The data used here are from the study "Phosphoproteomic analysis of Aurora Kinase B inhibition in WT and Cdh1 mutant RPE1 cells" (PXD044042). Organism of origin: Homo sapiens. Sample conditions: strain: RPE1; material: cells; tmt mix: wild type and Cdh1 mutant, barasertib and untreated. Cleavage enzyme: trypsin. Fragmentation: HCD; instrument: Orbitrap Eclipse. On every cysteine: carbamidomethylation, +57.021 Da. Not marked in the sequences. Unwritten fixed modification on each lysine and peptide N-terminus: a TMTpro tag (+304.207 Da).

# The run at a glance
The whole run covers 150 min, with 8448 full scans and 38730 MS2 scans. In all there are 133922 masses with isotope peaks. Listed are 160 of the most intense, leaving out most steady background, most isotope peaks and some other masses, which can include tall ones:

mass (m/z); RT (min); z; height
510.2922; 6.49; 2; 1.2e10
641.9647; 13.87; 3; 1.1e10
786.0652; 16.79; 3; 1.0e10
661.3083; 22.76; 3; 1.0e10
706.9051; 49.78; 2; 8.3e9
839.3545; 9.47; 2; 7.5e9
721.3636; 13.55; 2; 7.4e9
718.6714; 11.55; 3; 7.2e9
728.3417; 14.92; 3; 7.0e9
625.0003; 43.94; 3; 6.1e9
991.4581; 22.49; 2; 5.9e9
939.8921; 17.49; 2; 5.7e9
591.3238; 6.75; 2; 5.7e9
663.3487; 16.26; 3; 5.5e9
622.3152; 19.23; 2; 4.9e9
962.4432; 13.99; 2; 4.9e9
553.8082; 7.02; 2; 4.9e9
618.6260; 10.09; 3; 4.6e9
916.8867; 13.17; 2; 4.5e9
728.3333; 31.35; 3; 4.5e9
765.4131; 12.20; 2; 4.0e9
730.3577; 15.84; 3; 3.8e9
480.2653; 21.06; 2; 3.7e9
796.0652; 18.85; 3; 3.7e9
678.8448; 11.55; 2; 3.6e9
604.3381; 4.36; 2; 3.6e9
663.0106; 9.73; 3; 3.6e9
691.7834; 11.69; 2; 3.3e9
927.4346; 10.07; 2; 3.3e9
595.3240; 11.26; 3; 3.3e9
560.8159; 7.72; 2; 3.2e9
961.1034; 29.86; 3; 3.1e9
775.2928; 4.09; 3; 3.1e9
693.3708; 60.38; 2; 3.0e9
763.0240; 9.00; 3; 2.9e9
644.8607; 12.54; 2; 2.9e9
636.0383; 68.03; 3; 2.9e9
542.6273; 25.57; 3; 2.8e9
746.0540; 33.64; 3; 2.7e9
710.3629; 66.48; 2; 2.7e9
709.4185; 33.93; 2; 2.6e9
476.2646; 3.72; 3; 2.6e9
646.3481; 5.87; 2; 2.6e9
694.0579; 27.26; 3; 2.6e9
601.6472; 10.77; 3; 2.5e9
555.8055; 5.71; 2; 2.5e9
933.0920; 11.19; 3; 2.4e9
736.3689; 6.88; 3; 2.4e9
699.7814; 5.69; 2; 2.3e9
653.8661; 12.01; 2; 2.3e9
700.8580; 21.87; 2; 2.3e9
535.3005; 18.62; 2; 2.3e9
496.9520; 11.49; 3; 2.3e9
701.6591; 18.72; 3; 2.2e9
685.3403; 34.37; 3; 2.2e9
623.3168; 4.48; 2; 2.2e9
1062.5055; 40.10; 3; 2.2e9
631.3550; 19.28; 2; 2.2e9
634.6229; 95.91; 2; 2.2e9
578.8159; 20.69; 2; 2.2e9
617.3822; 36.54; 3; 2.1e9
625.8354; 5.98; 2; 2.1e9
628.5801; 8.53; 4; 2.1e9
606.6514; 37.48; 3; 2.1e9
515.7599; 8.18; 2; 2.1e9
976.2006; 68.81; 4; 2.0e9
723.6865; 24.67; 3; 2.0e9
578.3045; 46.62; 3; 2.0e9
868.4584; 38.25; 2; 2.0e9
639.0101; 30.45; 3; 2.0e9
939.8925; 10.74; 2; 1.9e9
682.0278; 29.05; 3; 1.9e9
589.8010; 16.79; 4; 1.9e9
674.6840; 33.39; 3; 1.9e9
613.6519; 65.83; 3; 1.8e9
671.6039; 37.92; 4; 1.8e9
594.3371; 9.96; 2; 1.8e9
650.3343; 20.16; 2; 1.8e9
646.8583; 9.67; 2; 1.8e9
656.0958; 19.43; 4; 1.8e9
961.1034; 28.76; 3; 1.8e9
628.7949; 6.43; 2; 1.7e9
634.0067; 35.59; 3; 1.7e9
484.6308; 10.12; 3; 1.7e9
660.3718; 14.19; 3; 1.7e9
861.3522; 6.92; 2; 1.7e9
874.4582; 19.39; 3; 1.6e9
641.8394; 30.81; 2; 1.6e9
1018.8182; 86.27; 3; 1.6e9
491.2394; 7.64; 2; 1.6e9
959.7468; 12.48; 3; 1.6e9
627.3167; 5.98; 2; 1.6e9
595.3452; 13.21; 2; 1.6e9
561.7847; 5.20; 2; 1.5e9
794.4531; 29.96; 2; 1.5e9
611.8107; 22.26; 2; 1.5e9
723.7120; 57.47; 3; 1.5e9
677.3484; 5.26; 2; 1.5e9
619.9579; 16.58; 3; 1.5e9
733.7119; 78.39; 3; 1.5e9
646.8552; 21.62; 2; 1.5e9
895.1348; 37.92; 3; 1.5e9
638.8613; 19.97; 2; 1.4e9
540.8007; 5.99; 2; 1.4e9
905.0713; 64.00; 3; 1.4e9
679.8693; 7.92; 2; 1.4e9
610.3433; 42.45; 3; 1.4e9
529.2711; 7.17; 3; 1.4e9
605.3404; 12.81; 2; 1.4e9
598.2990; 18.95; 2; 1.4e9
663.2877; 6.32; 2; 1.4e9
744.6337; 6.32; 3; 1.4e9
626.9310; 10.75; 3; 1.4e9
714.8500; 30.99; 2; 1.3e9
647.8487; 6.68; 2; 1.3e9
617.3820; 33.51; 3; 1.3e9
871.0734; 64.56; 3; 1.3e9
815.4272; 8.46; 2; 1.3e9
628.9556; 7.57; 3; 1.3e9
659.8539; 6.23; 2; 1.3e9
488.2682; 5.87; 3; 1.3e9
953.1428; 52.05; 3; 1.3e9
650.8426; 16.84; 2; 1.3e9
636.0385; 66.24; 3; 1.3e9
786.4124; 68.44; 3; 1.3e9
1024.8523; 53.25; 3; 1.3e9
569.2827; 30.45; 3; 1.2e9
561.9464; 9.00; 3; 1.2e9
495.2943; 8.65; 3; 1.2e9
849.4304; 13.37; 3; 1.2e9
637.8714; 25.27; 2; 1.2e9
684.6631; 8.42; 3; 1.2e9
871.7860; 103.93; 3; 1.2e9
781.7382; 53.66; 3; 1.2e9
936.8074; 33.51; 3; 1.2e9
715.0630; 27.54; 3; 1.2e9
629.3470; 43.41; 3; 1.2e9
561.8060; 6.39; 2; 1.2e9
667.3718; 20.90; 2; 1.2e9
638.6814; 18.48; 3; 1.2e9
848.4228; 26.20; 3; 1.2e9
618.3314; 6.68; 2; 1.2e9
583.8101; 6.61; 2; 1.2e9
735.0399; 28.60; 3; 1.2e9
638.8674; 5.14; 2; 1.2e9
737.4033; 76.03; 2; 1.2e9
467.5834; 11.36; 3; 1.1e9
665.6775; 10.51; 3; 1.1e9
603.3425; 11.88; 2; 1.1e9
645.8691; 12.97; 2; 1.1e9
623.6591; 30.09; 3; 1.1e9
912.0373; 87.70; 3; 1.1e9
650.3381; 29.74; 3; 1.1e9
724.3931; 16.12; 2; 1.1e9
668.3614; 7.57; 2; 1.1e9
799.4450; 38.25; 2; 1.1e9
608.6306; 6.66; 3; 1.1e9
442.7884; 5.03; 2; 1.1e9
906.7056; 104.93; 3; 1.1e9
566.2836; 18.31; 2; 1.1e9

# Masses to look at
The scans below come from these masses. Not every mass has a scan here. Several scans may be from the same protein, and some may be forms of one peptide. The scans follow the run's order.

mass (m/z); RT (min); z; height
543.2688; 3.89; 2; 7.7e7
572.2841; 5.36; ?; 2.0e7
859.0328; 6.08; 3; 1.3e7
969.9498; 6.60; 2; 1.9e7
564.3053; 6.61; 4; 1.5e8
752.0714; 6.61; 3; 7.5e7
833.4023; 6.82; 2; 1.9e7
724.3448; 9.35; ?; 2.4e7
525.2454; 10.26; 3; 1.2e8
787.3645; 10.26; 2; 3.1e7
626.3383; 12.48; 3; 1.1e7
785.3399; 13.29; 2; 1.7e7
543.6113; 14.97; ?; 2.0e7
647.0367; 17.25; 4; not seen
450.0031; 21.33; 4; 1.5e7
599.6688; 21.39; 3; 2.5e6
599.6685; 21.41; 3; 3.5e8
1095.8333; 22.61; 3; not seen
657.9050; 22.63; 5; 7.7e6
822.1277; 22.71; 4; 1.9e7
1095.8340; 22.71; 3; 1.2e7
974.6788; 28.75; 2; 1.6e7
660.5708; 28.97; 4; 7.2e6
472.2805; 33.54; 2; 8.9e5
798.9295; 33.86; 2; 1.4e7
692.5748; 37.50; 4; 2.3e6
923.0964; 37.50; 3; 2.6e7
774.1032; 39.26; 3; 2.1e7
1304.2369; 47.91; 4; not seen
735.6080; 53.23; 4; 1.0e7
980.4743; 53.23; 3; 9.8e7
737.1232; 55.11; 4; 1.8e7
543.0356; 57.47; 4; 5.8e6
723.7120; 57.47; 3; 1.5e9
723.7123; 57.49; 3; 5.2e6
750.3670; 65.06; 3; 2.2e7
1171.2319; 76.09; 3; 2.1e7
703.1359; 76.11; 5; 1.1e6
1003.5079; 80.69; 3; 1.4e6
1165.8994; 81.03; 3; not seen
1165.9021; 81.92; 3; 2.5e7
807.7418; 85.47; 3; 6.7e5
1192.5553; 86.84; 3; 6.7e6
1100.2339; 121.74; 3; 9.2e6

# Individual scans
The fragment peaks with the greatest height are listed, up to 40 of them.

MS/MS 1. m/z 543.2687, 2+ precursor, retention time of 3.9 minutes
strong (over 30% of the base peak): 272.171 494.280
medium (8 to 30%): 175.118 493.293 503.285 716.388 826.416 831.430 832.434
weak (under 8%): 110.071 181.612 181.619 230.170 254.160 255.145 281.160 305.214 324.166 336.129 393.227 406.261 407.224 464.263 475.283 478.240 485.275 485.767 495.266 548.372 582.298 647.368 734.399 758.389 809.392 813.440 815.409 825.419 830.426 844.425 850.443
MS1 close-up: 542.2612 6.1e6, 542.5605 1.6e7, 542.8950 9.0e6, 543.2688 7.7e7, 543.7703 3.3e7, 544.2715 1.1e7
Labelled peaks: 175.12 (y1 +R), 272.17 (y2 +P), 406.26 (b1 +T), 493.29 (b2 +S), 647.37 (b4 +PG), 254.16 (y2-H2O), 255.15 (y2-NH3), 495.27 (y5-H3PO4), 582.30 (y6-H3PO4), 475.28 (b2-H2O), 716.39 (b5-H3PO4), 813.44 (b6-H3PO4), 494.28 (precursor-H3PO4^2), 305.21 (whole tag)
Proposed sequence: TSPGS(+79.97)PR (confidence 99%)

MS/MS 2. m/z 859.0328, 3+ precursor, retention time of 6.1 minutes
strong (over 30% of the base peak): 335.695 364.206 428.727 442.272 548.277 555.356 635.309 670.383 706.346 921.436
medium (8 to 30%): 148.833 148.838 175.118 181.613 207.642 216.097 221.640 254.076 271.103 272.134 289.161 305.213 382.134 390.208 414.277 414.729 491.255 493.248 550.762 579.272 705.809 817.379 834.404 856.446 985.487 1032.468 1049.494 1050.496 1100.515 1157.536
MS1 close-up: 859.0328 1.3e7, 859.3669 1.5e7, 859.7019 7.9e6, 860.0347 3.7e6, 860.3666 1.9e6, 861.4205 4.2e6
Labelled peaks: 175.12 (y1 +R), 289.16 (y3 +GG), 390.21 (y4 +T), 491.26 (y5 +T), 548.28 (y6 +G), 635.31 (y7 +S), 706.35 (y8 +A), 834.40 (y9 +Q), 921.44 (y10 +S), 1049.49 (y11 +Q), 442.27 (b1 +H), 221.64 (b1^2), 555.36 (b2 +L), 670.38 (b3 +D), 335.70 (b3^2), 364.21 (b4^2 +G), 856.45 (b5 +E), 428.73 (b5^2), 985.49 (b6 +E), 493.25 (b6^2), 1100.52 (b7 +D), 550.76 (b7^2), 1157.54 (b8 +G), 579.27 (b8^2), 272.13 (y3-NH3), 817.38 (y9-NH3), 1032.47 (y11-NH3), 414.28 (a1), 216.10 (int(QS)), 305.21 (whole tag), 1050.50 (y11 13C)
Proposed sequence: HLDGEEDGSS(+79.97)DQSQASGTTGGR (confidence 60%) / HLDGEEDGS(+79.97)SDQSQASGTTGGR (confidence 40%)
Localization is not certain.

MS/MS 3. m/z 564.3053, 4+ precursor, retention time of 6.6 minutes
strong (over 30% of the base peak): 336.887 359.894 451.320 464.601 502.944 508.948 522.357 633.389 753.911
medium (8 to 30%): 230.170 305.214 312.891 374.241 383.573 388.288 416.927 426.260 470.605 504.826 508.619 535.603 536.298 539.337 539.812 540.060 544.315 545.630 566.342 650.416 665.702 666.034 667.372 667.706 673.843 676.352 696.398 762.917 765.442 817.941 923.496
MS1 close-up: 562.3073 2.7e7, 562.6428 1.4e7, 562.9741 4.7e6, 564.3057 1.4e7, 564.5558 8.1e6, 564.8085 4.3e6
Labelled peaks: 451.32 (y1 +K), 522.36 (y2 +A), 650.42 (y3 +Q), 765.44 (y4 +D), 504.83 (b3^2 +RKD), 336.89 (b3^3), 535.60 (b8^3), 633.39 (y3-NH3), 539.34 (b4-H3PO4^2), 696.40 (b7-H3PO4^2), 753.91 (b8-H3PO4^2), 817.94 (b9-H3PO4^2), 539.81 (precursor-H3PO4^4), 305.21 (whole tag), 540.06 (precursor-H3PO4^4 13C)
Proposed sequence: RKDS(+79.97)AQDDQAK (confidence 99%)

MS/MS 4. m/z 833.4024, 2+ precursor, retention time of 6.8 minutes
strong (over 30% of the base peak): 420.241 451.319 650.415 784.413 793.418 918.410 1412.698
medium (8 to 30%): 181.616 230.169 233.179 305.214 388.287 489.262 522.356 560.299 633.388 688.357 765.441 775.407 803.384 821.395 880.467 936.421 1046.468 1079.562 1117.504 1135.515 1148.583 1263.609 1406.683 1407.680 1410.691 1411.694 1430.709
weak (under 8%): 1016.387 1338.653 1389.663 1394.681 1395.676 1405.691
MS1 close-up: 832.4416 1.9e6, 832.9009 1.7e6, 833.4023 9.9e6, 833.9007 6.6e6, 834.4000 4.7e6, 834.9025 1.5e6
Compared with scan 3, this peptide measures about 588.40 Da lighter. Shared peaks include scan 3's y1, y2, y3 and y4.
Labelled peaks: 451.32 (y1 +K), 522.36 (y2 +A), 650.42 (y3 +Q), 765.44 (y4 +D), 880.47 (y5 +D), 1079.56 (y7 +AQ), 420.24 (b1 +D), 1016.39 (b6), 633.39 (y3-NH3), 1148.58 (y8-H3PO4), 489.26 (b2-H3PO4), 560.30 (b3-H3PO4), 688.36 (b4-H3PO4), 803.38 (b5-H3PO4), 918.41 (b6-H3PO4), 1046.47 (b7-H3PO4), 1117.50 (b8-H3PO4), 784.41 (precursor-H3PO4^2), 305.21 (whole tag)
Proposed sequence: DS(+79.97)AQDDQAK (confidence 99%)

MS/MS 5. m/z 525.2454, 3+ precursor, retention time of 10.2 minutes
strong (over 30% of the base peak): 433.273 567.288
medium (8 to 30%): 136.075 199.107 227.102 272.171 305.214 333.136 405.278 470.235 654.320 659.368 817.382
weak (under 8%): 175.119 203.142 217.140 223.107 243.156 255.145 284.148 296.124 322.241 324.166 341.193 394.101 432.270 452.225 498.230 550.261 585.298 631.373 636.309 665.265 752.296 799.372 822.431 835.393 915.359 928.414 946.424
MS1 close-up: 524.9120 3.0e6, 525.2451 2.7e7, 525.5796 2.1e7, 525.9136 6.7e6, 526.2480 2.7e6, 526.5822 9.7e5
Labelled peaks: 175.12 (y1 +R), 272.17 (y2 +P), 665.27 (y5 +PES(+79.97)), 333.14 (y5^2), 752.30 (y6 +S), 915.36 (y7 +Y), 433.27 (b1 +Q), 659.37 (b3 +PE), 822.43 (b4 +Y), 255.15 (y2-NH3), 341.19 (y3-H3PO4), 470.24 (y4-H3PO4), 567.29 (y5-H3PO4), 284.15 (y5-H3PO4^2), 654.32 (y6-H3PO4), 817.38 (y7-H3PO4), 946.42 (y8-H3PO4), 405.28 (a1), 631.37 (a3), 199.11 (int(PE-CO)), 227.10 (int(PE)), 394.10 (int(PES(+79.97))), 136.08 (Imm-Y), 305.21 (whole tag)
Proposed sequence: QPEYSPES(+79.97)PR (confidence 99%)

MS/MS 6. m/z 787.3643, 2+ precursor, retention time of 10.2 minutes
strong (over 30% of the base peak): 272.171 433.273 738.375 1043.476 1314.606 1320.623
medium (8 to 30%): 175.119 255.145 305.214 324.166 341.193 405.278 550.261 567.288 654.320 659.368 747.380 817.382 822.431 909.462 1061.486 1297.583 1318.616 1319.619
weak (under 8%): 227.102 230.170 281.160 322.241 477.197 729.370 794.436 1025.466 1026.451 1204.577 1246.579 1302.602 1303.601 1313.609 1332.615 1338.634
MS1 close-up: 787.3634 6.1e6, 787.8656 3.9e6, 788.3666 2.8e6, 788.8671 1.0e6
Same neutral mass as scan 5, at another charge and at about the same time. Shared peaks include that scan's b1, b3, b4, y1 and y2.
Labelled peaks: 175.12 (y1 +R), 272.17 (y2 +P), 433.27 (b1 +Q), 659.37 (b3 +PE), 822.43 (b4 +Y), 909.46 (b5 +S), 255.15 (y2-NH3), 341.19 (y3-H3PO4), 567.29 (y5-H3PO4), 654.32 (y6-H3PO4), 817.38 (y7-H3PO4), 1043.48 (y9-H3PO4), 1204.58 (b8-H3PO4), 405.28 (a1), 794.44 (a4), 738.38 (precursor-H3PO4^2), 227.10 (int(PE)), 477.20 (int(PEYS)), 305.21 (whole tag)
Proposed sequence: QPEYSPES(+79.97)PR (confidence 99%)

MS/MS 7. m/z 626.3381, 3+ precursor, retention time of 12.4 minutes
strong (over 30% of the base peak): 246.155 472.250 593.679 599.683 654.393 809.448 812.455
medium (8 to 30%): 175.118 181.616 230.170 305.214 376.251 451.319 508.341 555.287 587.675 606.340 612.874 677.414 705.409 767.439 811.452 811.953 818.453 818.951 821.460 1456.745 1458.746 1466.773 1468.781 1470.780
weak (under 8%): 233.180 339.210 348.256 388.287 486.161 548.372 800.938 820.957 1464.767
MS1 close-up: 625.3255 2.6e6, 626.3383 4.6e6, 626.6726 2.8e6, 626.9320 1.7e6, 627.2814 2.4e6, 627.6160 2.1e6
Labelled peaks: 175.12 (y1 +R), 246.16 (y2 +A), 472.25 (y4 +PE), 376.25 (b1 +A), 606.34 (b3 +TE), 705.41 (b4 +V), 612.87 (b6^2 +SK), 555.29 (y5-H3PO4), 654.39 (b7-H3PO4^2), 767.44 (b9-H3PO4^2), 348.26 (a1), 677.41 (a4), 593.68 (precursor-H3PO4^3), 305.21 (whole tag)
Proposed sequence: ATEVSKT(+79.97)PEAR (confidence 98%)

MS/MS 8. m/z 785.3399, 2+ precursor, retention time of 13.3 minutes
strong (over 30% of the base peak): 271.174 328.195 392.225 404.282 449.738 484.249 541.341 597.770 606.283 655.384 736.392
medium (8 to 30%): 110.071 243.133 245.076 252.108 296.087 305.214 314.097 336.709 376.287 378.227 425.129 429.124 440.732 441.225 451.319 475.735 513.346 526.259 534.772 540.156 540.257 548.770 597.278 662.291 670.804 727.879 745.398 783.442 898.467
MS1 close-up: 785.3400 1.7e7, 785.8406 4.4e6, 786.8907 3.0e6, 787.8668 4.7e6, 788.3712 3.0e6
Labelled peaks: 404.28 (b1 +V), 541.34 (b2 +H), 655.38 (b3 +N), 783.44 (b4 +Q), 898.47 (b5 +D), 449.74 (b5^2), 243.13 (y2-H2O), 440.73 (b5-H2O^2), 441.23 (b5-NH3^2), 484.25 (b6-H3PO4^2), 548.77 (b7-H3PO4^2), 606.28 (b8-H3PO4^2), 670.80 (b9-H3PO4^2), 376.29 (a1), 513.35 (a2), 245.08 (int(ED)), 252.11 (int(HN)), 110.07 (Imm-H), 305.21 (whole tag)
Proposed sequence: VHNQDS(+79.97)EDEL (confidence 99%)

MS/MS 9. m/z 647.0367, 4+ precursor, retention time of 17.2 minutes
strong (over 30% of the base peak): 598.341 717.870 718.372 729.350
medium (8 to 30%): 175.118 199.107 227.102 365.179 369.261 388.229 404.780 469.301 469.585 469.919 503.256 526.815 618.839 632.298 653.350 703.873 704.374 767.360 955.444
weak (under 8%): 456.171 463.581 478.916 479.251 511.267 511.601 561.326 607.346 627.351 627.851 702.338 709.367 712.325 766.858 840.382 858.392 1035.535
Labelled peaks: 175.12 (y1 +R), 388.23 (y3 +NV), 503.26 (y4 +D), 632.30 (y5 +E), 729.35 (y6 +P), 365.18 (y6^2), 858.39 (y7 +E), 955.44 (y8 +P), 369.26 (b1^2 +K), 404.78 (b2^2 +A), 469.30 (b3^2 +E), 526.82 (b4^2 +D), 712.33 (y6-NH3), 840.38 (y7-H2O), 561.33 (b5-H3PO4^2), 618.84 (b6-H3PO4^2), 702.34 (b7-H3PO4^2), 766.86 (b8-H3PO4^2), 199.11 (int(EP-CO)), 227.10 (int(EP)), 456.17 (int(PEDN)), 767.36 (b8-H3PO4^2 13C)
Proposed sequence: KAEDS(+79.97)DS(+79.97)EPEPEDNVR (confidence 99%)

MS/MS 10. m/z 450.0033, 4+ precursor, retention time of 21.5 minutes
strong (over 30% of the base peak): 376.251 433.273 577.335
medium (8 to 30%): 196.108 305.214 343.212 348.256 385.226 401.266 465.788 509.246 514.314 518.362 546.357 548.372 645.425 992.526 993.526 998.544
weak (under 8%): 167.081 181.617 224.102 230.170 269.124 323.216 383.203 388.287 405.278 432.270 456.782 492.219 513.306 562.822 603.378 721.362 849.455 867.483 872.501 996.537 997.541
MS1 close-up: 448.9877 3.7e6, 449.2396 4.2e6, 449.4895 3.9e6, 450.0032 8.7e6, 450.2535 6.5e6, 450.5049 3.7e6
Labelled peaks: 548.37 (y2 +PK), 645.43 (y3 +P), 323.22 (y3^2), 401.27 (y4^2 +R), 465.79 (y5^2 +E), 514.31 (y6^2 +P), 343.21 (y6^3), 376.25 (b1 +A), 433.27 (b2 +G), 546.36 (b3 +L), 603.38 (b4 +G), 456.78 (y5-H2O^2), 577.34 (y8-H3PO4^2), 348.26 (a1), 405.28 (a2), 518.36 (a3), 383.20 (int(PER)), 305.21 (whole tag)
Proposed sequence: AGLGS(+79.97)PERPPK (confidence 99%)

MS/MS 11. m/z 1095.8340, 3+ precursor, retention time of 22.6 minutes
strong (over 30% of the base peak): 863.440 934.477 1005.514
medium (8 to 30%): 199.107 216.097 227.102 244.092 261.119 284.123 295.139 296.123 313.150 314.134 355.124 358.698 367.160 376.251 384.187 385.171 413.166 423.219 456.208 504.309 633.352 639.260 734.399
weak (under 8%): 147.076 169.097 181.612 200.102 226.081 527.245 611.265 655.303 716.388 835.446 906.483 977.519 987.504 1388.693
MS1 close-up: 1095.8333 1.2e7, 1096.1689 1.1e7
Labelled peaks: 147.08 (y1 +Q), 261.12 (y2 +N), 376.25 (b1 +A), 504.31 (b2 +Q), 633.35 (b3 +E), 734.40 (b4 +T), 863.44 (b5 +E), 934.48 (b6 +A), 1005.51 (b7 +A), 1388.69 (b11), 244.09 (y2-NH3), 716.39 (b4-H2O), 987.50 (b7-H2O), 835.45 (a5), 906.48 (a6), 977.52 (a7), 169.10 (int(AP)), 199.11 (int(EP-CO)), 200.10 (int(QA)), 216.10 (int(SQ)), 227.10 (int(EP)), 284.12 (int(PAD)), 295.14 (int(PSQ-H2O)), 296.12 (int(PES-H2O)), 313.15 (int(PSQ)), 314.13 (int(PES)), 384.19 (int(APSQ)), 385.17 (int(PESA)), 413.17 (int(PADE)), 456.21 (int(PESAA)), 527.25 (int(PESAAA)), 611.27 (int(PEPESA)), 639.26 (int(PADEPE))
Proposed sequence: AQETEAAPSQAPADEPEPESAAAQSQENQ (confidence 90%)

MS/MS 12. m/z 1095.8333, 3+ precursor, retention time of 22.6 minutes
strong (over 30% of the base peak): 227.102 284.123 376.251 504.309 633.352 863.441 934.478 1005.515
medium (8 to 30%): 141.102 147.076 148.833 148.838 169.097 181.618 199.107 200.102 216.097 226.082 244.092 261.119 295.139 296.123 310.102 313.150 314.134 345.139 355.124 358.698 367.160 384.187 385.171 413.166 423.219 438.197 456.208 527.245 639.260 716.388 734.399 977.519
Same precursor as scan 11 and at about the same time. Recurring here: that scan's b2, b3, b4, b5, b6, b7, y1 and y2.
Labelled peaks: 147.08 (y1 +Q), 261.12 (y2 +N), 376.25 (b1 +A), 504.31 (b2 +Q), 633.35 (b3 +E), 734.40 (b4 +T), 863.44 (b5 +E), 934.48 (b6 +A), 1005.52 (b7 +A), 244.09 (y2-NH3), 716.39 (b4-H2O), 977.52 (a7), 141.10 (int(AP-CO)), 169.10 (int(AP)), 199.11 (int(EP-CO)), 200.10 (int(QA)), 216.10 (int(SQ)), 227.10 (int(EP)), 284.12 (int(PAD)), 295.14 (int(PSQ-H2O)), 296.12 (int(PES-H2O)), 313.15 (int(PSQ)), 314.13 (int(PES)), 345.14 (int(SQE)), 384.19 (int(APSQ)), 385.17 (int(PESA)), 413.17 (int(PADE)), 456.21 (int(PESAA)), 527.25 (int(PESAAA)), 639.26 (int(PADEPE))
Proposed sequence: AQETEAAPSQAPADEPEPESAAAQSQENQ (confidence 90%)

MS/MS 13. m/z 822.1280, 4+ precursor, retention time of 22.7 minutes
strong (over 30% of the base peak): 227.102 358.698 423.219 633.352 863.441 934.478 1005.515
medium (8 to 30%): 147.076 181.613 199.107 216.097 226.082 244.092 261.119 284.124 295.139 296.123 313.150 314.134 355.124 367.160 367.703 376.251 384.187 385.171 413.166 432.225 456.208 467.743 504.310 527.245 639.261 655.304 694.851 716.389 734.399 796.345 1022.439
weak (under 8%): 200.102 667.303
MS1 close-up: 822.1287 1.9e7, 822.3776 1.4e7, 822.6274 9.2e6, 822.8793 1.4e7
Same neutral mass as scan 11, in a different charge state and at about the same time. The peaks in common include scan 11's b2, b3, b4, b5, b6, b7, y1 and y2.
Labelled peaks: 147.08 (y1 +Q), 261.12 (y2 +N), 376.25 (b1 +A), 504.31 (b2 +Q), 633.35 (b3 +E), 734.40 (b4 +T), 863.44 (b5 +E), 934.48 (b6 +A), 1005.52 (b7 +A), 244.09 (y2-NH3), 716.39 (b4-H2O), 199.11 (int(EP-CO)), 200.10 (int(QA)), 216.10 (int(SQ)), 227.10 (int(EP)), 284.12 (int(PAD)), 295.14 (int(PSQ-H2O)), 296.12 (int(PES-H2O)), 313.15 (int(PSQ)), 314.13 (int(PES)), 384.19 (int(APSQ)), 385.17 (int(PESA)), 413.17 (int(PADE)), 456.21 (int(PESAA)), 527.25 (int(PESAAA)), 639.26 (int(PADEPE))
Proposed sequence: AQETEAAPSQAPADEPEPESAAAQSQENQ (confidence 90%)

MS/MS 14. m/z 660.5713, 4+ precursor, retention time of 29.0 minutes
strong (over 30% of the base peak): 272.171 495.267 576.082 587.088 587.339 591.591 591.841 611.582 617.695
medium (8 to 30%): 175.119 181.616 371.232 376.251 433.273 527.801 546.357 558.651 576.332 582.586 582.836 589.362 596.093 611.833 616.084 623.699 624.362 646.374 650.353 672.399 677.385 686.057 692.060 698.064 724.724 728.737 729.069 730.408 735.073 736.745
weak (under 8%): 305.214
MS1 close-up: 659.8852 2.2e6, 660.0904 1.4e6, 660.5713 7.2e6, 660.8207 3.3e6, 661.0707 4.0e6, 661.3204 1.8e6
Relative to scan 10, this peptide measures about 842.27 Da heavier. Shared peaks include that scan's b1, b2 and b3.
Labelled peaks: 175.12 (y1 +R), 272.17 (y2 +P), 376.25 (b1 +A), 433.27 (b2 +G), 546.36 (b3 +L), 495.27 (y5-H3PO4), 672.40 (b5-H3PO4), 527.80 (b8-H3PO4^2), 576.33 (b9-H3PO4^2), 305.21 (whole tag)
Proposed sequence: AGLGS(+79.97)PERPPKTS(+79.97)PGS(+79.97)PR (confidence 70%) / AGLGS(+79.97)PERPPKT(+79.97)SPGS(+79.97)PR (confidence 10%)
Localization is not certain.

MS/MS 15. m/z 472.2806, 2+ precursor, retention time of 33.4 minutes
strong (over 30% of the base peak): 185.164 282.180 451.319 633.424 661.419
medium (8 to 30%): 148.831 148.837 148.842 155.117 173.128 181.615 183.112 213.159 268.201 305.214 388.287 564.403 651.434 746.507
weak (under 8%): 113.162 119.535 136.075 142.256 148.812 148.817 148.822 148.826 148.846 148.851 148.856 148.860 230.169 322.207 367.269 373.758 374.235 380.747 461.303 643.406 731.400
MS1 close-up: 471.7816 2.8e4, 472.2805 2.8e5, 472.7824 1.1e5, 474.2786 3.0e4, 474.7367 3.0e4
Labelled peaks: nothing assigned
Proposed sequence: no confident match

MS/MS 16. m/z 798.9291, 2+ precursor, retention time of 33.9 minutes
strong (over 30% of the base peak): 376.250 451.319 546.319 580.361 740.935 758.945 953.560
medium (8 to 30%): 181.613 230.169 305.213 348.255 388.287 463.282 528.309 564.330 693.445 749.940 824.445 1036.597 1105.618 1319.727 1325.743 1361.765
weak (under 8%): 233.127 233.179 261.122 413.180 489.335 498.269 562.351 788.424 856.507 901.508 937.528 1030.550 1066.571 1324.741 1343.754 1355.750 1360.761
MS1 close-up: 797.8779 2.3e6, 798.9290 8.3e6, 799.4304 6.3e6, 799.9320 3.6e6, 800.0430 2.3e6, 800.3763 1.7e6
Labelled peaks: 451.32 (y1 +K), 580.36 (y2 +E), 693.45 (y3 +I), 856.51 (y4 +Y), 953.56 (y5 +P), 376.25 (b1 +A), 463.28 (b2 +S), 562.35 (y2-H2O), 1036.60 (y6-H3PO4), 546.32 (b3-H3PO4), 348.26 (a1), 749.94 (precursor-H3PO4^2), 233.13 (int(PY-CO)), 261.12 (int(PY)), 305.21 (whole tag)
Proposed sequence: AST(+79.97)PYIEK (confidence 99%)

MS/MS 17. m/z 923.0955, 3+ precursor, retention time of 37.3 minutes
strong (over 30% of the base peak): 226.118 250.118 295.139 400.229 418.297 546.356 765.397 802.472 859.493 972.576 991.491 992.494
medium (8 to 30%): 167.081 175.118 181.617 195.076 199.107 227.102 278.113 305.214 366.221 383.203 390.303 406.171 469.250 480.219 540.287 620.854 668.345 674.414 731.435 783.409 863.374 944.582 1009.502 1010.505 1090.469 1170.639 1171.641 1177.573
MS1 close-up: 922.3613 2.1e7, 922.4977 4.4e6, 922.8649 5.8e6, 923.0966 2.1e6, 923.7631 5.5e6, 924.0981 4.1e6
Labelled peaks: 175.12 (y1 +R), 400.23 (y3 +PQ), 863.37 (y8), 418.30 (b1 +L), 546.36 (b2 +Q), 674.41 (b3 +Q), 731.44 (b4 +G), 802.47 (b5 +A), 859.49 (b6 +G), 972.58 (b7 +L), 383.20 (y3-NH3), 469.25 (y4-H3PO4), 540.29 (y5-H3PO4), 668.35 (y7-H3PO4), 765.40 (y8-H3PO4), 991.49 (y10-H3PO4), 1170.64 (b9-H3PO4), 390.30 (a1), 944.58 (a7), 199.11 (int(PE-CO)), 226.12 (int(PQ)), 227.10 (int(PE)), 305.21 (whole tag), 992.49 (y10-H3PO4 13C), 1171.64 (b9-H3PO4 13C)
Proposed sequence: LQQGAGLES(+79.97)PQGQPEPGAAS(+79.97)PQR (confidence 99%)

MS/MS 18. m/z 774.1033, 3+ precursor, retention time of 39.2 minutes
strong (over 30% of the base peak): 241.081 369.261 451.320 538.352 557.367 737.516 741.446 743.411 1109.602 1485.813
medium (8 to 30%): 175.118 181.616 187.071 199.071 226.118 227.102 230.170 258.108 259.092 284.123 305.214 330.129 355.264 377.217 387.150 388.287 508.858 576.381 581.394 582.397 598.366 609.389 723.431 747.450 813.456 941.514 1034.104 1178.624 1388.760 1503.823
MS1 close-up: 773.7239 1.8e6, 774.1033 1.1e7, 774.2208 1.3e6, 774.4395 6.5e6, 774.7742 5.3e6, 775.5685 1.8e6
Labelled peaks: 175.12 (y1 +R), 598.37 (y5), 813.46 (y7 +TN), 941.51 (y8 +Q), 1109.60 (y10 +PA), 737.52 (b1 +K), 369.26 (b1^2), 1178.62 (y11-H3PO4), 1388.76 (y13-H3PO4), 1485.81 (y14-H3PO4), 743.41 (y14-H3PO4^2), 557.37 (b5-H3PO4^2), 741.45 (precursor-H3PO4^3), 305.21 (whole tag)
Proposed sequence: KPPLS(+79.97)PAQTNPVVQR (confidence 99%)

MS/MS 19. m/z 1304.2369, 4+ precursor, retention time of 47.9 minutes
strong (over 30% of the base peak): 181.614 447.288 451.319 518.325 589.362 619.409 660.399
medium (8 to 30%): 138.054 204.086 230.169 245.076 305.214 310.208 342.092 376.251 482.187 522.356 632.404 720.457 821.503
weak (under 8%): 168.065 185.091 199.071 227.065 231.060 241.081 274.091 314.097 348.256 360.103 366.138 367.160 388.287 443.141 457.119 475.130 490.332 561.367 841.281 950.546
Labelled peaks: nothing assigned
Proposed sequence: not identified

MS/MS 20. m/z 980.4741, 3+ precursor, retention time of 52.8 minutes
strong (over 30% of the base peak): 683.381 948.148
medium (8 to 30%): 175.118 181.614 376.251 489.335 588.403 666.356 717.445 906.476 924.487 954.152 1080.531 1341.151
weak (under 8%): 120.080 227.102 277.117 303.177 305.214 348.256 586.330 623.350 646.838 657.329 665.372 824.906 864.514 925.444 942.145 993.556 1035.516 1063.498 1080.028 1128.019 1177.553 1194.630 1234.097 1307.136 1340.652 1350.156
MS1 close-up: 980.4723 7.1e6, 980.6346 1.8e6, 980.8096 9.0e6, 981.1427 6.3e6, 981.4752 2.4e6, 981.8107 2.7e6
Labelled peaks: 175.12 (y1 +R), 303.18 (y2 +Q), 586.33 (y5 +PSV), 683.38 (y6 +P), 376.25 (b1 +A), 489.34 (b2 +L), 588.40 (b3 +V), 717.45 (b4 +E), 864.51 (b5 +F), 993.56 (b6 +E), 1194.63 (b8 +SN), 1177.55 (b18^2), 665.37 (y6-H2O), 666.36 (y6-NH3), 906.48 (y9-H3PO4), 1035.52 (y10-H3PO4), 646.84 (y12-H3PO4^2), 1080.03 (b17-H3PO4^2), 348.26 (a1), 227.10 (int(PE)), 277.12 (int(EF)), 120.08 (Imm-F), 305.21 (whole tag), 1080.53 (b17-H3PO4^2 13C)
Proposed sequence: ALVEFESNPEETREPGS(+79.97)PPSVQR (confidence 95%)

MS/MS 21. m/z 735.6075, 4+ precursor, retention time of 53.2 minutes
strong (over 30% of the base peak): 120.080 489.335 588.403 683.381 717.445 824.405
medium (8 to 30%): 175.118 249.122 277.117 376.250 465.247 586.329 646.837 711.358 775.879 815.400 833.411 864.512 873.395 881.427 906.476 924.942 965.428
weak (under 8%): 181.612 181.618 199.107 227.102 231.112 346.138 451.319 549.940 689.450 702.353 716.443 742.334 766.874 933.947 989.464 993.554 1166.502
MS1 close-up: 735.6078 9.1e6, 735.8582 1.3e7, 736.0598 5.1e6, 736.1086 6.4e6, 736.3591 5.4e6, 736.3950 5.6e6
Same neutral mass as scan 20, at another charge and at about the same time. Recurring here: scan 20's b2, b3, b4, b5, b6, y1, y5 and y6.
Labelled peaks: 175.12 (y1 +R), 586.33 (y5), 683.38 (y6 +P), 873.40 (y15^2), 376.25 (b1 +A), 489.34 (b2 +L), 588.40 (b3 +V), 717.45 (b4 +E), 864.51 (b5 +F), 993.55 (b6 +E), 906.48 (y9-H3PO4), 646.84 (y12-H3PO4^2), 711.36 (y13-H3PO4^2), 775.88 (y14-H3PO4^2), 824.41 (y15-H3PO4^2), 881.43 (y16-H3PO4^2), 924.94 (y17-H3PO4^2), 989.46 (y18-H3PO4^2), 689.45 (a4), 199.11 (int(PE-CO)), 227.10 (int(PE)), 249.12 (int(EF-CO)), 277.12 (int(EF)), 742.33 (int(PEETRE)), 120.08 (Imm-F)
Proposed sequence: ALVEFESNPEETREPGS(+79.97)PPSVQR (confidence 99%)

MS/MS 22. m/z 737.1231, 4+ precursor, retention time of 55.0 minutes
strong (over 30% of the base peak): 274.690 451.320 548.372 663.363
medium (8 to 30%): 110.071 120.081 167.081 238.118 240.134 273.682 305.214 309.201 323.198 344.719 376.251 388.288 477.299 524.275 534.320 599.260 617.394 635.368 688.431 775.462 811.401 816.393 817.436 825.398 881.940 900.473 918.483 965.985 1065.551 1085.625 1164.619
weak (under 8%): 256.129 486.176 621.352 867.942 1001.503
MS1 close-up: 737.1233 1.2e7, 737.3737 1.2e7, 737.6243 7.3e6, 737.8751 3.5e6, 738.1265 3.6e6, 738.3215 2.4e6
Labelled peaks: 451.32 (y1 +K), 548.37 (y2 +P), 274.69 (y2^2), 376.25 (b1 +A), 477.30 (b2 +T), 534.32 (b3 +G), 663.36 (b4 +E), 817.44 (b6 +PG), 918.48 (b7 +T), 1065.55 (b8 +F), 1164.62 (b9 +V), 825.40 (b13^2), 881.94 (b14^2 +L), 965.99 (b16^2 +PA), 1001.50 (b17^2 +A), 617.39 (y3-H3PO4), 309.20 (y3-H3PO4^2), 688.43 (y4-H3PO4), 344.72 (y4-H3PO4^2), 775.46 (y5-H3PO4), 1085.63 (y9-H3PO4), 900.47 (b7-H2O), 816.39 (b13-H2O^2), 635.37 (a4), 238.12 (int(PGT-H2O)), 240.13 (int(PAA)), 256.13 (int(PGT)), 486.18 (int(CTSH)), 110.07 (Imm-H), 120.08 (Imm-F), 305.21 (whole tag)
Proposed sequence: ATGEPGTFVCTSHLPAAASAS(+79.97)PK (confidence 99%)

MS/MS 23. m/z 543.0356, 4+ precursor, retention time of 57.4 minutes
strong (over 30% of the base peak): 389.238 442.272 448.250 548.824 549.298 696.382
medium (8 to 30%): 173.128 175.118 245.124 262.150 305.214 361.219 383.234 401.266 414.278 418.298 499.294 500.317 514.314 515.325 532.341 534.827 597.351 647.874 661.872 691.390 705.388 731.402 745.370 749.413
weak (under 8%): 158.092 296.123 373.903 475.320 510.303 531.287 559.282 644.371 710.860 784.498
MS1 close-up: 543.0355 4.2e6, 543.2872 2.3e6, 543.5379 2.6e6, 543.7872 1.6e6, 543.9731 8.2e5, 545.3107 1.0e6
Labelled peaks: 175.12 (y1 +R), 262.15 (y2 +S), 361.22 (y3 +V), 448.25 (y4 +S), 549.30 (y5 +T), 749.41 (y7 +SL), 418.30 (b1 +L), 475.32 (b2 +G), 532.34 (b3 +G), 401.27 (b5^2 +LR), 514.31 (b7^2 +PE), 710.86 (b10^2 +S(+79.97)PE), 158.09 (y1-NH3), 245.12 (y2-NH3), 531.29 (y5-H2O), 644.37 (y6-H2O), 731.40 (y7-H2O), 784.50 (b5-NH3), 548.82 (b8-H3PO4^2), 597.35 (b9-H3PO4^2), 661.87 (b10-H3PO4^2), 705.39 (b11-H3PO4^2), 745.37 (b11-H2O^2), 305.21 (whole tag)
Proposed sequence: LGGLRPES(+79.97)PESLTSVSR (confidence 99%)

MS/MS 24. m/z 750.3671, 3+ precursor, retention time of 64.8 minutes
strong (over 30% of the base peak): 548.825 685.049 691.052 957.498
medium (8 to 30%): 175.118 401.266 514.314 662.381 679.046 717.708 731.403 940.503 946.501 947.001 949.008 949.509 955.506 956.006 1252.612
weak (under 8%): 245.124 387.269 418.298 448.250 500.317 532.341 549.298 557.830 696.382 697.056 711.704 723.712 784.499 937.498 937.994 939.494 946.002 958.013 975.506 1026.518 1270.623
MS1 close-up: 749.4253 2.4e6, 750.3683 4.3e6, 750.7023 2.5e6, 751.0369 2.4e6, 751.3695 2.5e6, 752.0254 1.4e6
Against scan 23, this peptide measures about 79.97 Da heavier. Recurring here: scan 23's b1, b3, b5^2, b7^2, y1, y4 and y5.
Labelled peaks: 175.12 (y1 +R), 448.25 (y4 +SVS), 549.30 (y5 +T), 662.38 (y6 +L), 418.30 (b1 +L), 532.34 (b3 +GG), 401.27 (b5^2 +LR), 514.31 (b7^2 +PE), 245.12 (y2-NH3), 731.40 (y7-H3PO4), 957.50 (y9-H3PO4), 784.50 (b5-NH3), 548.83 (b8-H3PO4^2), 717.71 (precursor-H3PO4^3)
Proposed sequence: LGGLRPES(+79.97)PES(+79.97)LTSVSR (confidence 99%)

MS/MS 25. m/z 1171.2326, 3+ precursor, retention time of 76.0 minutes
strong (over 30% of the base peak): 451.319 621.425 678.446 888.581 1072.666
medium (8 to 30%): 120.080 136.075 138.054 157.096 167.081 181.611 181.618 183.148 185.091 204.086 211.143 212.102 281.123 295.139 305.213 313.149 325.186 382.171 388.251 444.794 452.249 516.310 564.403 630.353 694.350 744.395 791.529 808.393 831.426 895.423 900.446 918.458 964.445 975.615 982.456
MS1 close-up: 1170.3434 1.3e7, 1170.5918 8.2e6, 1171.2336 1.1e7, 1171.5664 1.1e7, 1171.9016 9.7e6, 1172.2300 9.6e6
Labelled peaks: 451.32 (y1 +K), 564.40 (y2 +I), 621.43 (y3 +G), 678.45 (y4 +G), 791.53 (y5 +L), 888.58 (y6 +P), 444.79 (y6^2), 975.62 (y7 +S), 1072.67 (y8 +P), 452.25 (b1 +M(+15.99)), 694.35 (b3 +QN), 808.39 (b4 +N), 895.42 (b5 +S), 982.46 (b6 +S), 516.31 (b2-CH4SO), 630.35 (b3-CH4SO), 744.40 (b4-CH4SO), 831.43 (b5-CH4SO), 918.46 (b6-CH4SO), 964.45 (b6-H2O), 157.10 (int(SP-CO)), 167.08 (int(SP-H2O)), 183.15 (int(PL-CO)), 185.09 (int(SP)), 211.14 (int(PL)), 212.10 (int(PN)), 295.14 (int(PNT-H2O)), 313.15 (int(PNT)), 325.19 (int(PLGG)), 120.08 (Imm-F), 305.21 (whole tag)
Proposed sequence: M(+15.99)QNNSSPSIS(+79.97)PNTSFTSDGSPSPLGGIK (confidence 35%) / M(+15.99)QNNSSPSISPNTSFTSDGS(+79.97)PSPLGGIK (confidence 25%) / M(+15.99)QNNSSPS(+79.97)ISPNTSFTSDGSPSPLGGIK (confidence 10%) / M(+15.99)QNNSSPSISPNTSFTS(+79.97)DGSPSPLGGIK (confidence 5%)
Localization is not certain.

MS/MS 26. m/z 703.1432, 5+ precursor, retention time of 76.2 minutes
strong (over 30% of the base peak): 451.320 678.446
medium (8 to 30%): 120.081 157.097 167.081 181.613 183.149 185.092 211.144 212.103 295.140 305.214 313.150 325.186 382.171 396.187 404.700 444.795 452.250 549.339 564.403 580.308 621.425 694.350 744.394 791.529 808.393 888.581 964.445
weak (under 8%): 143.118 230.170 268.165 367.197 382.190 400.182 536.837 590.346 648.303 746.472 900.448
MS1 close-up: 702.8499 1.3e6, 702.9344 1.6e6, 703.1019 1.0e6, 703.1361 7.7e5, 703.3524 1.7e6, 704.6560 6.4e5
Labelled peaks: 451.32 (y1 +K), 564.40 (y2 +I), 621.43 (y3 +G), 678.45 (y4 +G), 791.53 (y5 +L), 888.58 (y6 +P), 444.80 (y6^2), 536.84 (y8^2 +PS), 452.25 (b1 +M(+15.99)), 580.31 (b2 +Q), 694.35 (b3 +N), 808.39 (b4 +N), 744.39 (b4-CH4SO), 964.45 (b6-H3PO4), 157.10 (int(PS-CO)), 167.08 (int(PS-H2O)), 183.15 (int(PL-CO)), 185.09 (int(PS)), 211.14 (int(PL)), 212.10 (int(PN)), 268.17 (int(PLG)), 295.14 (int(PNT-H2O)), 313.15 (int(PNT)), 325.19 (int(PLGG)), 400.18 (int(SPNT)), 120.08 (Imm-F), 305.21 (whole tag)
Proposed sequence: M(+15.99)QNNSS(+79.97)PSISPNTSFTSDGSPSPLGGIK (confidence 40%) / M(+15.99)QNNSSPSIS(+79.97)PNTSFTSDGSPSPLGGIK (confidence 15%) / M(+15.99)QNNS(+79.97)SPSISPNTSFTSDGSPSPLGGIK (confidence 15%) / M(+15.99)QNNSSPSISPNTSFTSDGS(+79.97)PSPLGGIK (confidence 10%)
Localization is not certain.

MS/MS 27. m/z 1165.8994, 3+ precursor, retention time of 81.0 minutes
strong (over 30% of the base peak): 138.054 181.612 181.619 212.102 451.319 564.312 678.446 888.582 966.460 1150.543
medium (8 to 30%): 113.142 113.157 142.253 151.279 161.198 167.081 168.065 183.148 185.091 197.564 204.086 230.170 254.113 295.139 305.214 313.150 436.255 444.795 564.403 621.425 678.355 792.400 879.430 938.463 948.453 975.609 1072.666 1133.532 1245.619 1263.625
Labelled peaks: 451.32 (y1 +K), 564.40 (y2 +I), 621.43 (y3 +G), 678.45 (y4 +G), 888.58 (y6 +PL), 444.80 (y6^2), 975.61 (y7 +S), 1072.67 (y8 +P), 436.26 (b1 +M), 564.31 (b2 +Q), 678.36 (b3 +N), 792.40 (b4 +N), 879.43 (b5 +S), 966.46 (b6 +S), 1150.54 (b8 +PS), 1263.63 (b9 +I), 948.45 (b6-H2O), 1245.62 (b9-H2O), 938.46 (a6), 167.08 (int(SP-H2O)), 185.09 (int(SP)), 212.10 (int(PN)), 295.14 (int(PNT-H2O)), 313.15 (int(PNT)), 305.21 (whole tag)
Proposed sequence: MQNNSSPSISPNTSFTSDGS(+79.97)PSPLGGIK (confidence 45%) / MQNNSSPSIS(+79.97)PNTSFTSDGSPSPLGGIK (confidence 25%) / MQNNSSPSISPNTSFTS(+79.97)DGSPSPLGGIK (confidence 10%) / MQNNSSPSISPNTS(+79.97)FTSDGSPSPLGGIK (confidence 10%)
Localization is not certain.

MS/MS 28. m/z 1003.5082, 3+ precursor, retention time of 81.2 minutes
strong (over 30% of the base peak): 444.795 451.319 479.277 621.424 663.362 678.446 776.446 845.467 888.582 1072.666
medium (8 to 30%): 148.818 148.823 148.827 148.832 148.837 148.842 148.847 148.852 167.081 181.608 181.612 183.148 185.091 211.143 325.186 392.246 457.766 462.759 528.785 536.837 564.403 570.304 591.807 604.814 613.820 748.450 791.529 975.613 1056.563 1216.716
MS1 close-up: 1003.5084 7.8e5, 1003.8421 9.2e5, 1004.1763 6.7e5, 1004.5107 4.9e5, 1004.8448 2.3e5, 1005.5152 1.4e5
Labelled peaks: 451.32 (y1 +K), 564.40 (y2 +I), 621.42 (y3 +G), 678.45 (y4 +G), 791.53 (y5 +L), 888.58 (y6 +P), 444.80 (y6^2), 975.61 (y7 +S), 1072.67 (y8 +P), 536.84 (y8^2), 1216.72 (y10 +GS), 392.25 (b1 +S), 479.28 (b2 +S), 663.36 (b4 +PS), 776.45 (b5 +I), 845.47 (b6-H3PO4), 1056.56 (b8-H3PO4), 748.45 (a5), 167.08 (int(SP-H2O)), 183.15 (int(PL-CO)), 185.09 (int(SP)), 211.14 (int(PL)), 325.19 (int(PLGG))
Proposed sequence: SSPSIS(+79.97)PNTSFTSDGSPSPLGGIK (confidence 98%)

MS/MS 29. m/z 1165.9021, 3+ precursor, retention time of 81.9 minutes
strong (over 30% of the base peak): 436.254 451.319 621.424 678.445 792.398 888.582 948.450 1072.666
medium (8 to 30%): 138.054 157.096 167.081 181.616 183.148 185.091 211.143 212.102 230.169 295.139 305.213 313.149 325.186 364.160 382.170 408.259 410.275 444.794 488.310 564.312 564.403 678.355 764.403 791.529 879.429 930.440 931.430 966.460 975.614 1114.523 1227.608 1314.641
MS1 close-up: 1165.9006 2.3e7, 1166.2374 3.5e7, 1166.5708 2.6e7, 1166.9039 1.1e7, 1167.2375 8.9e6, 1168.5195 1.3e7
Labelled peaks: 451.32 (y1 +K), 564.40 (y2 +I), 621.42 (y3 +G), 678.45 (y4 +G), 791.53 (y5 +L), 888.58 (y6 +P), 444.79 (y6^2), 975.61 (y7 +S), 488.31 (y7^2), 1072.67 (y8 +P), 436.25 (b1 +M), 564.31 (b2 +Q), 678.36 (b3 +N), 792.40 (b4 +N), 879.43 (b5 +S), 966.46 (b6 +S), 948.45 (b6-H2O), 408.26 (a1), 764.40 (a4), 157.10 (int(SP-CO)), 167.08 (int(SP-H2O)), 183.15 (int(PL-CO)), 185.09 (int(SP)), 211.14 (int(PL)), 212.10 (int(PN)), 295.14 (int(PNT-H2O)), 313.15 (int(PNT)), 325.19 (int(PLGG)), 305.21 (whole tag)
Proposed sequence: MQNNSSPSIS(+79.97)PNTSFTSDGSPSPLGGIK (confidence 40%) / MQNNSSPSISPNTSFTSDGS(+79.97)PSPLGGIK (confidence 25%) / MQNNSSPS(+79.97)ISPNTSFTSDGSPSPLGGIK (confidence 10%) / MQNNSSPSISPNTSFTS(+79.97)DGSPSPLGGIK (confidence 5%)
Localization is not certain.

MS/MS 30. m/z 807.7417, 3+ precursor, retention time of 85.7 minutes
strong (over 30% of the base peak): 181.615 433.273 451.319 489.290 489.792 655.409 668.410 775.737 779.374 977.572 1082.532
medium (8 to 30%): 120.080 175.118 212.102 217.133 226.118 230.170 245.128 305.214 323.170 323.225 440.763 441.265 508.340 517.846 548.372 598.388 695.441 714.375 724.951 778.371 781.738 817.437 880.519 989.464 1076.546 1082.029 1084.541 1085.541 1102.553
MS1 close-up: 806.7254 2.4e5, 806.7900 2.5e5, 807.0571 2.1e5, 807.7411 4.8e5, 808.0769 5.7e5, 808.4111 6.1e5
Labelled peaks: 451.32 (y1 +K), 598.39 (y2 +F), 655.41 (y3 +G), 880.52 (y5 +PQ), 440.76 (y5^2), 977.57 (y6 +P), 489.29 (y6^2), 433.27 (b1 +Q), 778.37 (b4-H3PO4), 989.46 (b6-H3PO4), 1102.55 (b7-H3PO4), 323.17 (int(PPQ)), 120.08 (Imm-F), 305.21 (whole tag), 441.27 (y5^2 13C), 489.79 (y6^2 13C)
Proposed sequence: QM(+15.99)S(+79.97)EPNIPFPPQGFK (confidence 99%)

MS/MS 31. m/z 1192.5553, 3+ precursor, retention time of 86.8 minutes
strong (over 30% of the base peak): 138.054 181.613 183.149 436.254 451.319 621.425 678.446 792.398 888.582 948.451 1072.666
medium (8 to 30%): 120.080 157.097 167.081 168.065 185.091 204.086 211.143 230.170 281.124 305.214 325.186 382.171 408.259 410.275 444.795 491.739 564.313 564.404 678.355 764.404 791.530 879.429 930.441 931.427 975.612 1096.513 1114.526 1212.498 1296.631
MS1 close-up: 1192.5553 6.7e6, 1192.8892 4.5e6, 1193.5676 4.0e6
Labelled peaks: 451.32 (y1 +K), 564.40 (y2 +I), 621.43 (y3 +G), 678.45 (y4 +G), 791.53 (y5 +L), 888.58 (y6 +P), 444.80 (y6^2), 975.61 (y7 +S), 1072.67 (y8 +P), 436.25 (b1 +M), 564.31 (b2 +Q), 678.36 (b3 +N), 792.40 (b4 +N), 879.43 (b5 +S), 948.45 (b6-H3PO4), 1212.50 (b8-H2O), 408.26 (a1), 764.40 (a4), 157.10 (int(PS-CO)), 167.08 (int(PS-H2O)), 183.15 (int(PL-CO)), 185.09 (int(PS)), 211.14 (int(PL)), 325.19 (int(PLGG)), 120.08 (Imm-F), 305.21 (whole tag)
Proposed sequence: MQNNSS(+79.97)PSIS(+79.97)PNTSFTSDGSPSPLGGIK (confidence 35%) / MQNNSS(+79.97)PSISPNTSFTSDGS(+79.97)PSPLGGIK (confidence 25%) / MQNNSS(+79.97)PS(+79.97)ISPNTSFTSDGSPSPLGGIK (confidence 15%) / MQNNSS(+79.97)PSISPNTSFTS(+79.97)DGSPSPLGGIK (confidence 5%)
Localization is not certain.

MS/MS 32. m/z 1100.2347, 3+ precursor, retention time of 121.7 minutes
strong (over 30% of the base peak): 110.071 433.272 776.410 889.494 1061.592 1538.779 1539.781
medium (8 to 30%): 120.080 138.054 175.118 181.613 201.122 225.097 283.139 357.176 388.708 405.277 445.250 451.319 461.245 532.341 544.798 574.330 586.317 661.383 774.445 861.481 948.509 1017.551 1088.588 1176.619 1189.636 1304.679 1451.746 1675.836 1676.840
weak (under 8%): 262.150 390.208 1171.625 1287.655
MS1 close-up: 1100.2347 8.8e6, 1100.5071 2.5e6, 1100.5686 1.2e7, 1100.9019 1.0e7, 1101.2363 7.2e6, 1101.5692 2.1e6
Labelled peaks: 175.12 (y1 +R), 262.15 (y2 +S), 390.21 (y3 +Q), 461.25 (y4 +A), 574.33 (y5 +L), 774.45 (y7 +SI), 861.48 (y8 +S), 948.51 (y9 +S), 1061.59 (y10 +L), 1176.62 (y11 +D), 1304.68 (y12 +Q), 1451.75 (y13 +F), 1538.78 (y14 +S), 1675.84 (y15 +H), 433.27 (b1 +Q), 532.34 (b2 +V), 661.38 (b3 +E), 776.41 (b4 +D), 889.49 (b5 +L), 1017.55 (b6 +Q), 1088.59 (b7 +A), 1189.64 (b8 +T), 1287.66 (y12-NH3), 1171.63 (b8-H2O), 405.28 (a1), 201.12 (int(SI)), 225.10 (int(HS)), 357.18 (int(DLQ)), 110.07 (Imm-H), 120.08 (Imm-F), 1539.78 (y14 13C), 1676.84 (y15 13C)
Proposed sequence: QVEDLQATFSSIHSFQDLSSSILAQSR (confidence 99%)

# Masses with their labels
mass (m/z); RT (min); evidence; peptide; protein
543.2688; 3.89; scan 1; TSPGS(+79.97)PR; CCDC86 (or a close relative)
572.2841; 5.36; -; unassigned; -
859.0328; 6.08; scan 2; HLDGEEDGSS(+79.97)DQSQASGTTGGR (site uncertain); MAGED2
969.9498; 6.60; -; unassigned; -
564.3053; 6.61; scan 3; RKDS(+79.97)AQDDQAK; FLII
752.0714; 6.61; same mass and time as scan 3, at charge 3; RKDS(+79.97)AQDDQAK; FLII
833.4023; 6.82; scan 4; DS(+79.97)AQDDQAK; FLII
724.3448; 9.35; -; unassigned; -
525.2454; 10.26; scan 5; QPEYSPES(+79.97)PR; CCDC86
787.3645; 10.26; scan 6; QPEYSPES(+79.97)PR; CCDC86
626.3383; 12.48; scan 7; ATEVSKT(+79.97)PEAR; MAGED2
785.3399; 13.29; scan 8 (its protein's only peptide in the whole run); VHNQDS(+79.97)EDEL; BBS10 (rests on one peptide)
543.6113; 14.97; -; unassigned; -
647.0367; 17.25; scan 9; KAEDS(+79.97)DS(+79.97)EPEPEDNVR; XRN2
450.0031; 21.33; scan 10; AGLGS(+79.97)PERPPK; CCDC86
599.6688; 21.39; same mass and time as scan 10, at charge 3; AGLGS(+79.97)PERPPK; CCDC86
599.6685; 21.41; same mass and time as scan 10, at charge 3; AGLGS(+79.97)PERPPK; CCDC86
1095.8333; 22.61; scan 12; AQETEAAPSQAPADEPEPESAAAQSQENQ; MAGED2
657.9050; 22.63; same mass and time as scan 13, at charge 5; AQETEAAPSQAPADEPEPESAAAQSQENQ; MAGED2
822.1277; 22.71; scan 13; AQETEAAPSQAPADEPEPESAAAQSQENQ; MAGED2
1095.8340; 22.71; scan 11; AQETEAAPSQAPADEPEPESAAAQSQENQ; MAGED2
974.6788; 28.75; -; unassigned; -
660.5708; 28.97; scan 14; AGLGS(+79.97)PERPPKTS(+79.97)PGS(+79.97)PR (uncertain); CCDC86, if the peptide is right
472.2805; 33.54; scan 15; unassigned; -
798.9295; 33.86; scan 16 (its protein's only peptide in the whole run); AST(+79.97)PYIEK; TBRG4 (rests on one peptide)
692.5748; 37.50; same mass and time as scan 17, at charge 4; LQQGAGLES(+79.97)PQGQPEPGAAS(+79.97)PQR; CCDC86
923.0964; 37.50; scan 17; LQQGAGLES(+79.97)PQGQPEPGAAS(+79.97)PQR; CCDC86
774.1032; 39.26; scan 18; KPPLS(+79.97)PAQTNPVVQR; MICALL2
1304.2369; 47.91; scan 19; unassigned; -
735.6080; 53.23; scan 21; ALVEFESNPEETREPGS(+79.97)PPSVQR; CCDC86
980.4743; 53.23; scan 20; ALVEFESNPEETREPGS(+79.97)PPSVQR; CCDC86
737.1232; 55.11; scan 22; ATGEPGTFVCTSHLPAAASAS(+79.97)PK; MICALL2
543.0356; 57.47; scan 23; LGGLRPES(+79.97)PESLTSVSR; CCDC86
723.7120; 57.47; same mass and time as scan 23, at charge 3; LGGLRPES(+79.97)PESLTSVSR; CCDC86
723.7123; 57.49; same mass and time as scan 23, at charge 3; LGGLRPES(+79.97)PESLTSVSR; CCDC86
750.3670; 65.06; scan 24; LGGLRPES(+79.97)PES(+79.97)LTSVSR; CCDC86
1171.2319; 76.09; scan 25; M(+15.99)QNNSSPSIS(+79.97)PNTSFTSDGSPSPLGGIK (only a guess); XRN2, if the peptide is right
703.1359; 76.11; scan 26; M(+15.99)QNNSS(+79.97)PSISPNTSFTSDGSPSPLGGIK (only a guess); XRN2, if the peptide is right
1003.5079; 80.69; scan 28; SSPSIS(+79.97)PNTSFTSDGSPSPLGGIK; XRN2
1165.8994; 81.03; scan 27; MQNNSSPSISPNTSFTSDGS(+79.97)PSPLGGIK (site uncertain); XRN2
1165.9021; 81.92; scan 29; MQNNSSPSIS(+79.97)PNTSFTSDGSPSPLGGIK (site uncertain); XRN2
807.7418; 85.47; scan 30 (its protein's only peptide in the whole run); QM(+15.99)S(+79.97)EPNIPFPPQGFK; ETV1 (rests on one peptide)
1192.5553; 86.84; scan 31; MQNNSS(+79.97)PSIS(+79.97)PNTSFTSDGSPSPLGGIK (only a guess); XRN2, if the peptide is right
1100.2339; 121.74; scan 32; QVEDLQATFSSIHSFQDLSSSILAQSR; PLIN3

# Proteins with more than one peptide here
- Scans 1, 5, 6, 10, 17, 20, 21, 23 and 24: 6 peptides of Coiled-coil domain-containing protein 86 (CCDC86, Q9H6F5). These scans cover residues 11-27, 31-94 and 106-115 of its 360 residues. 1 of the peptides could also come from a close relative. Scan 14 may belong here too.
- Scans 2, 7, 11, 12 and 13: 3 peptides of Melanoma-associated antigen D2 (MAGED2, Q9UNF1). These scans cover residues 66-76, 138-166 and 182-203 of its 606 residues.
- Scans 3 and 4: 2 peptides of Protein flightless-1 homolog (FLII, Q13045). These scans cover residues 433-443 of its 1269 residues.
- Scans 9, 27, 28 and 29: 3 peptides of 5'-3' exoribonuclease 2 (XRN2, Q9H0D6). These scans cover residues 466-493 and 495-510 of its 950 residues. Scans 25, 26 and 31 may belong here too.
- Scans 18 and 22: 2 peptides of MICAL-like protein 2 (MICALL2, Q8IY33). These scans cover residues 149-163 and 229-251 of its 904 residues.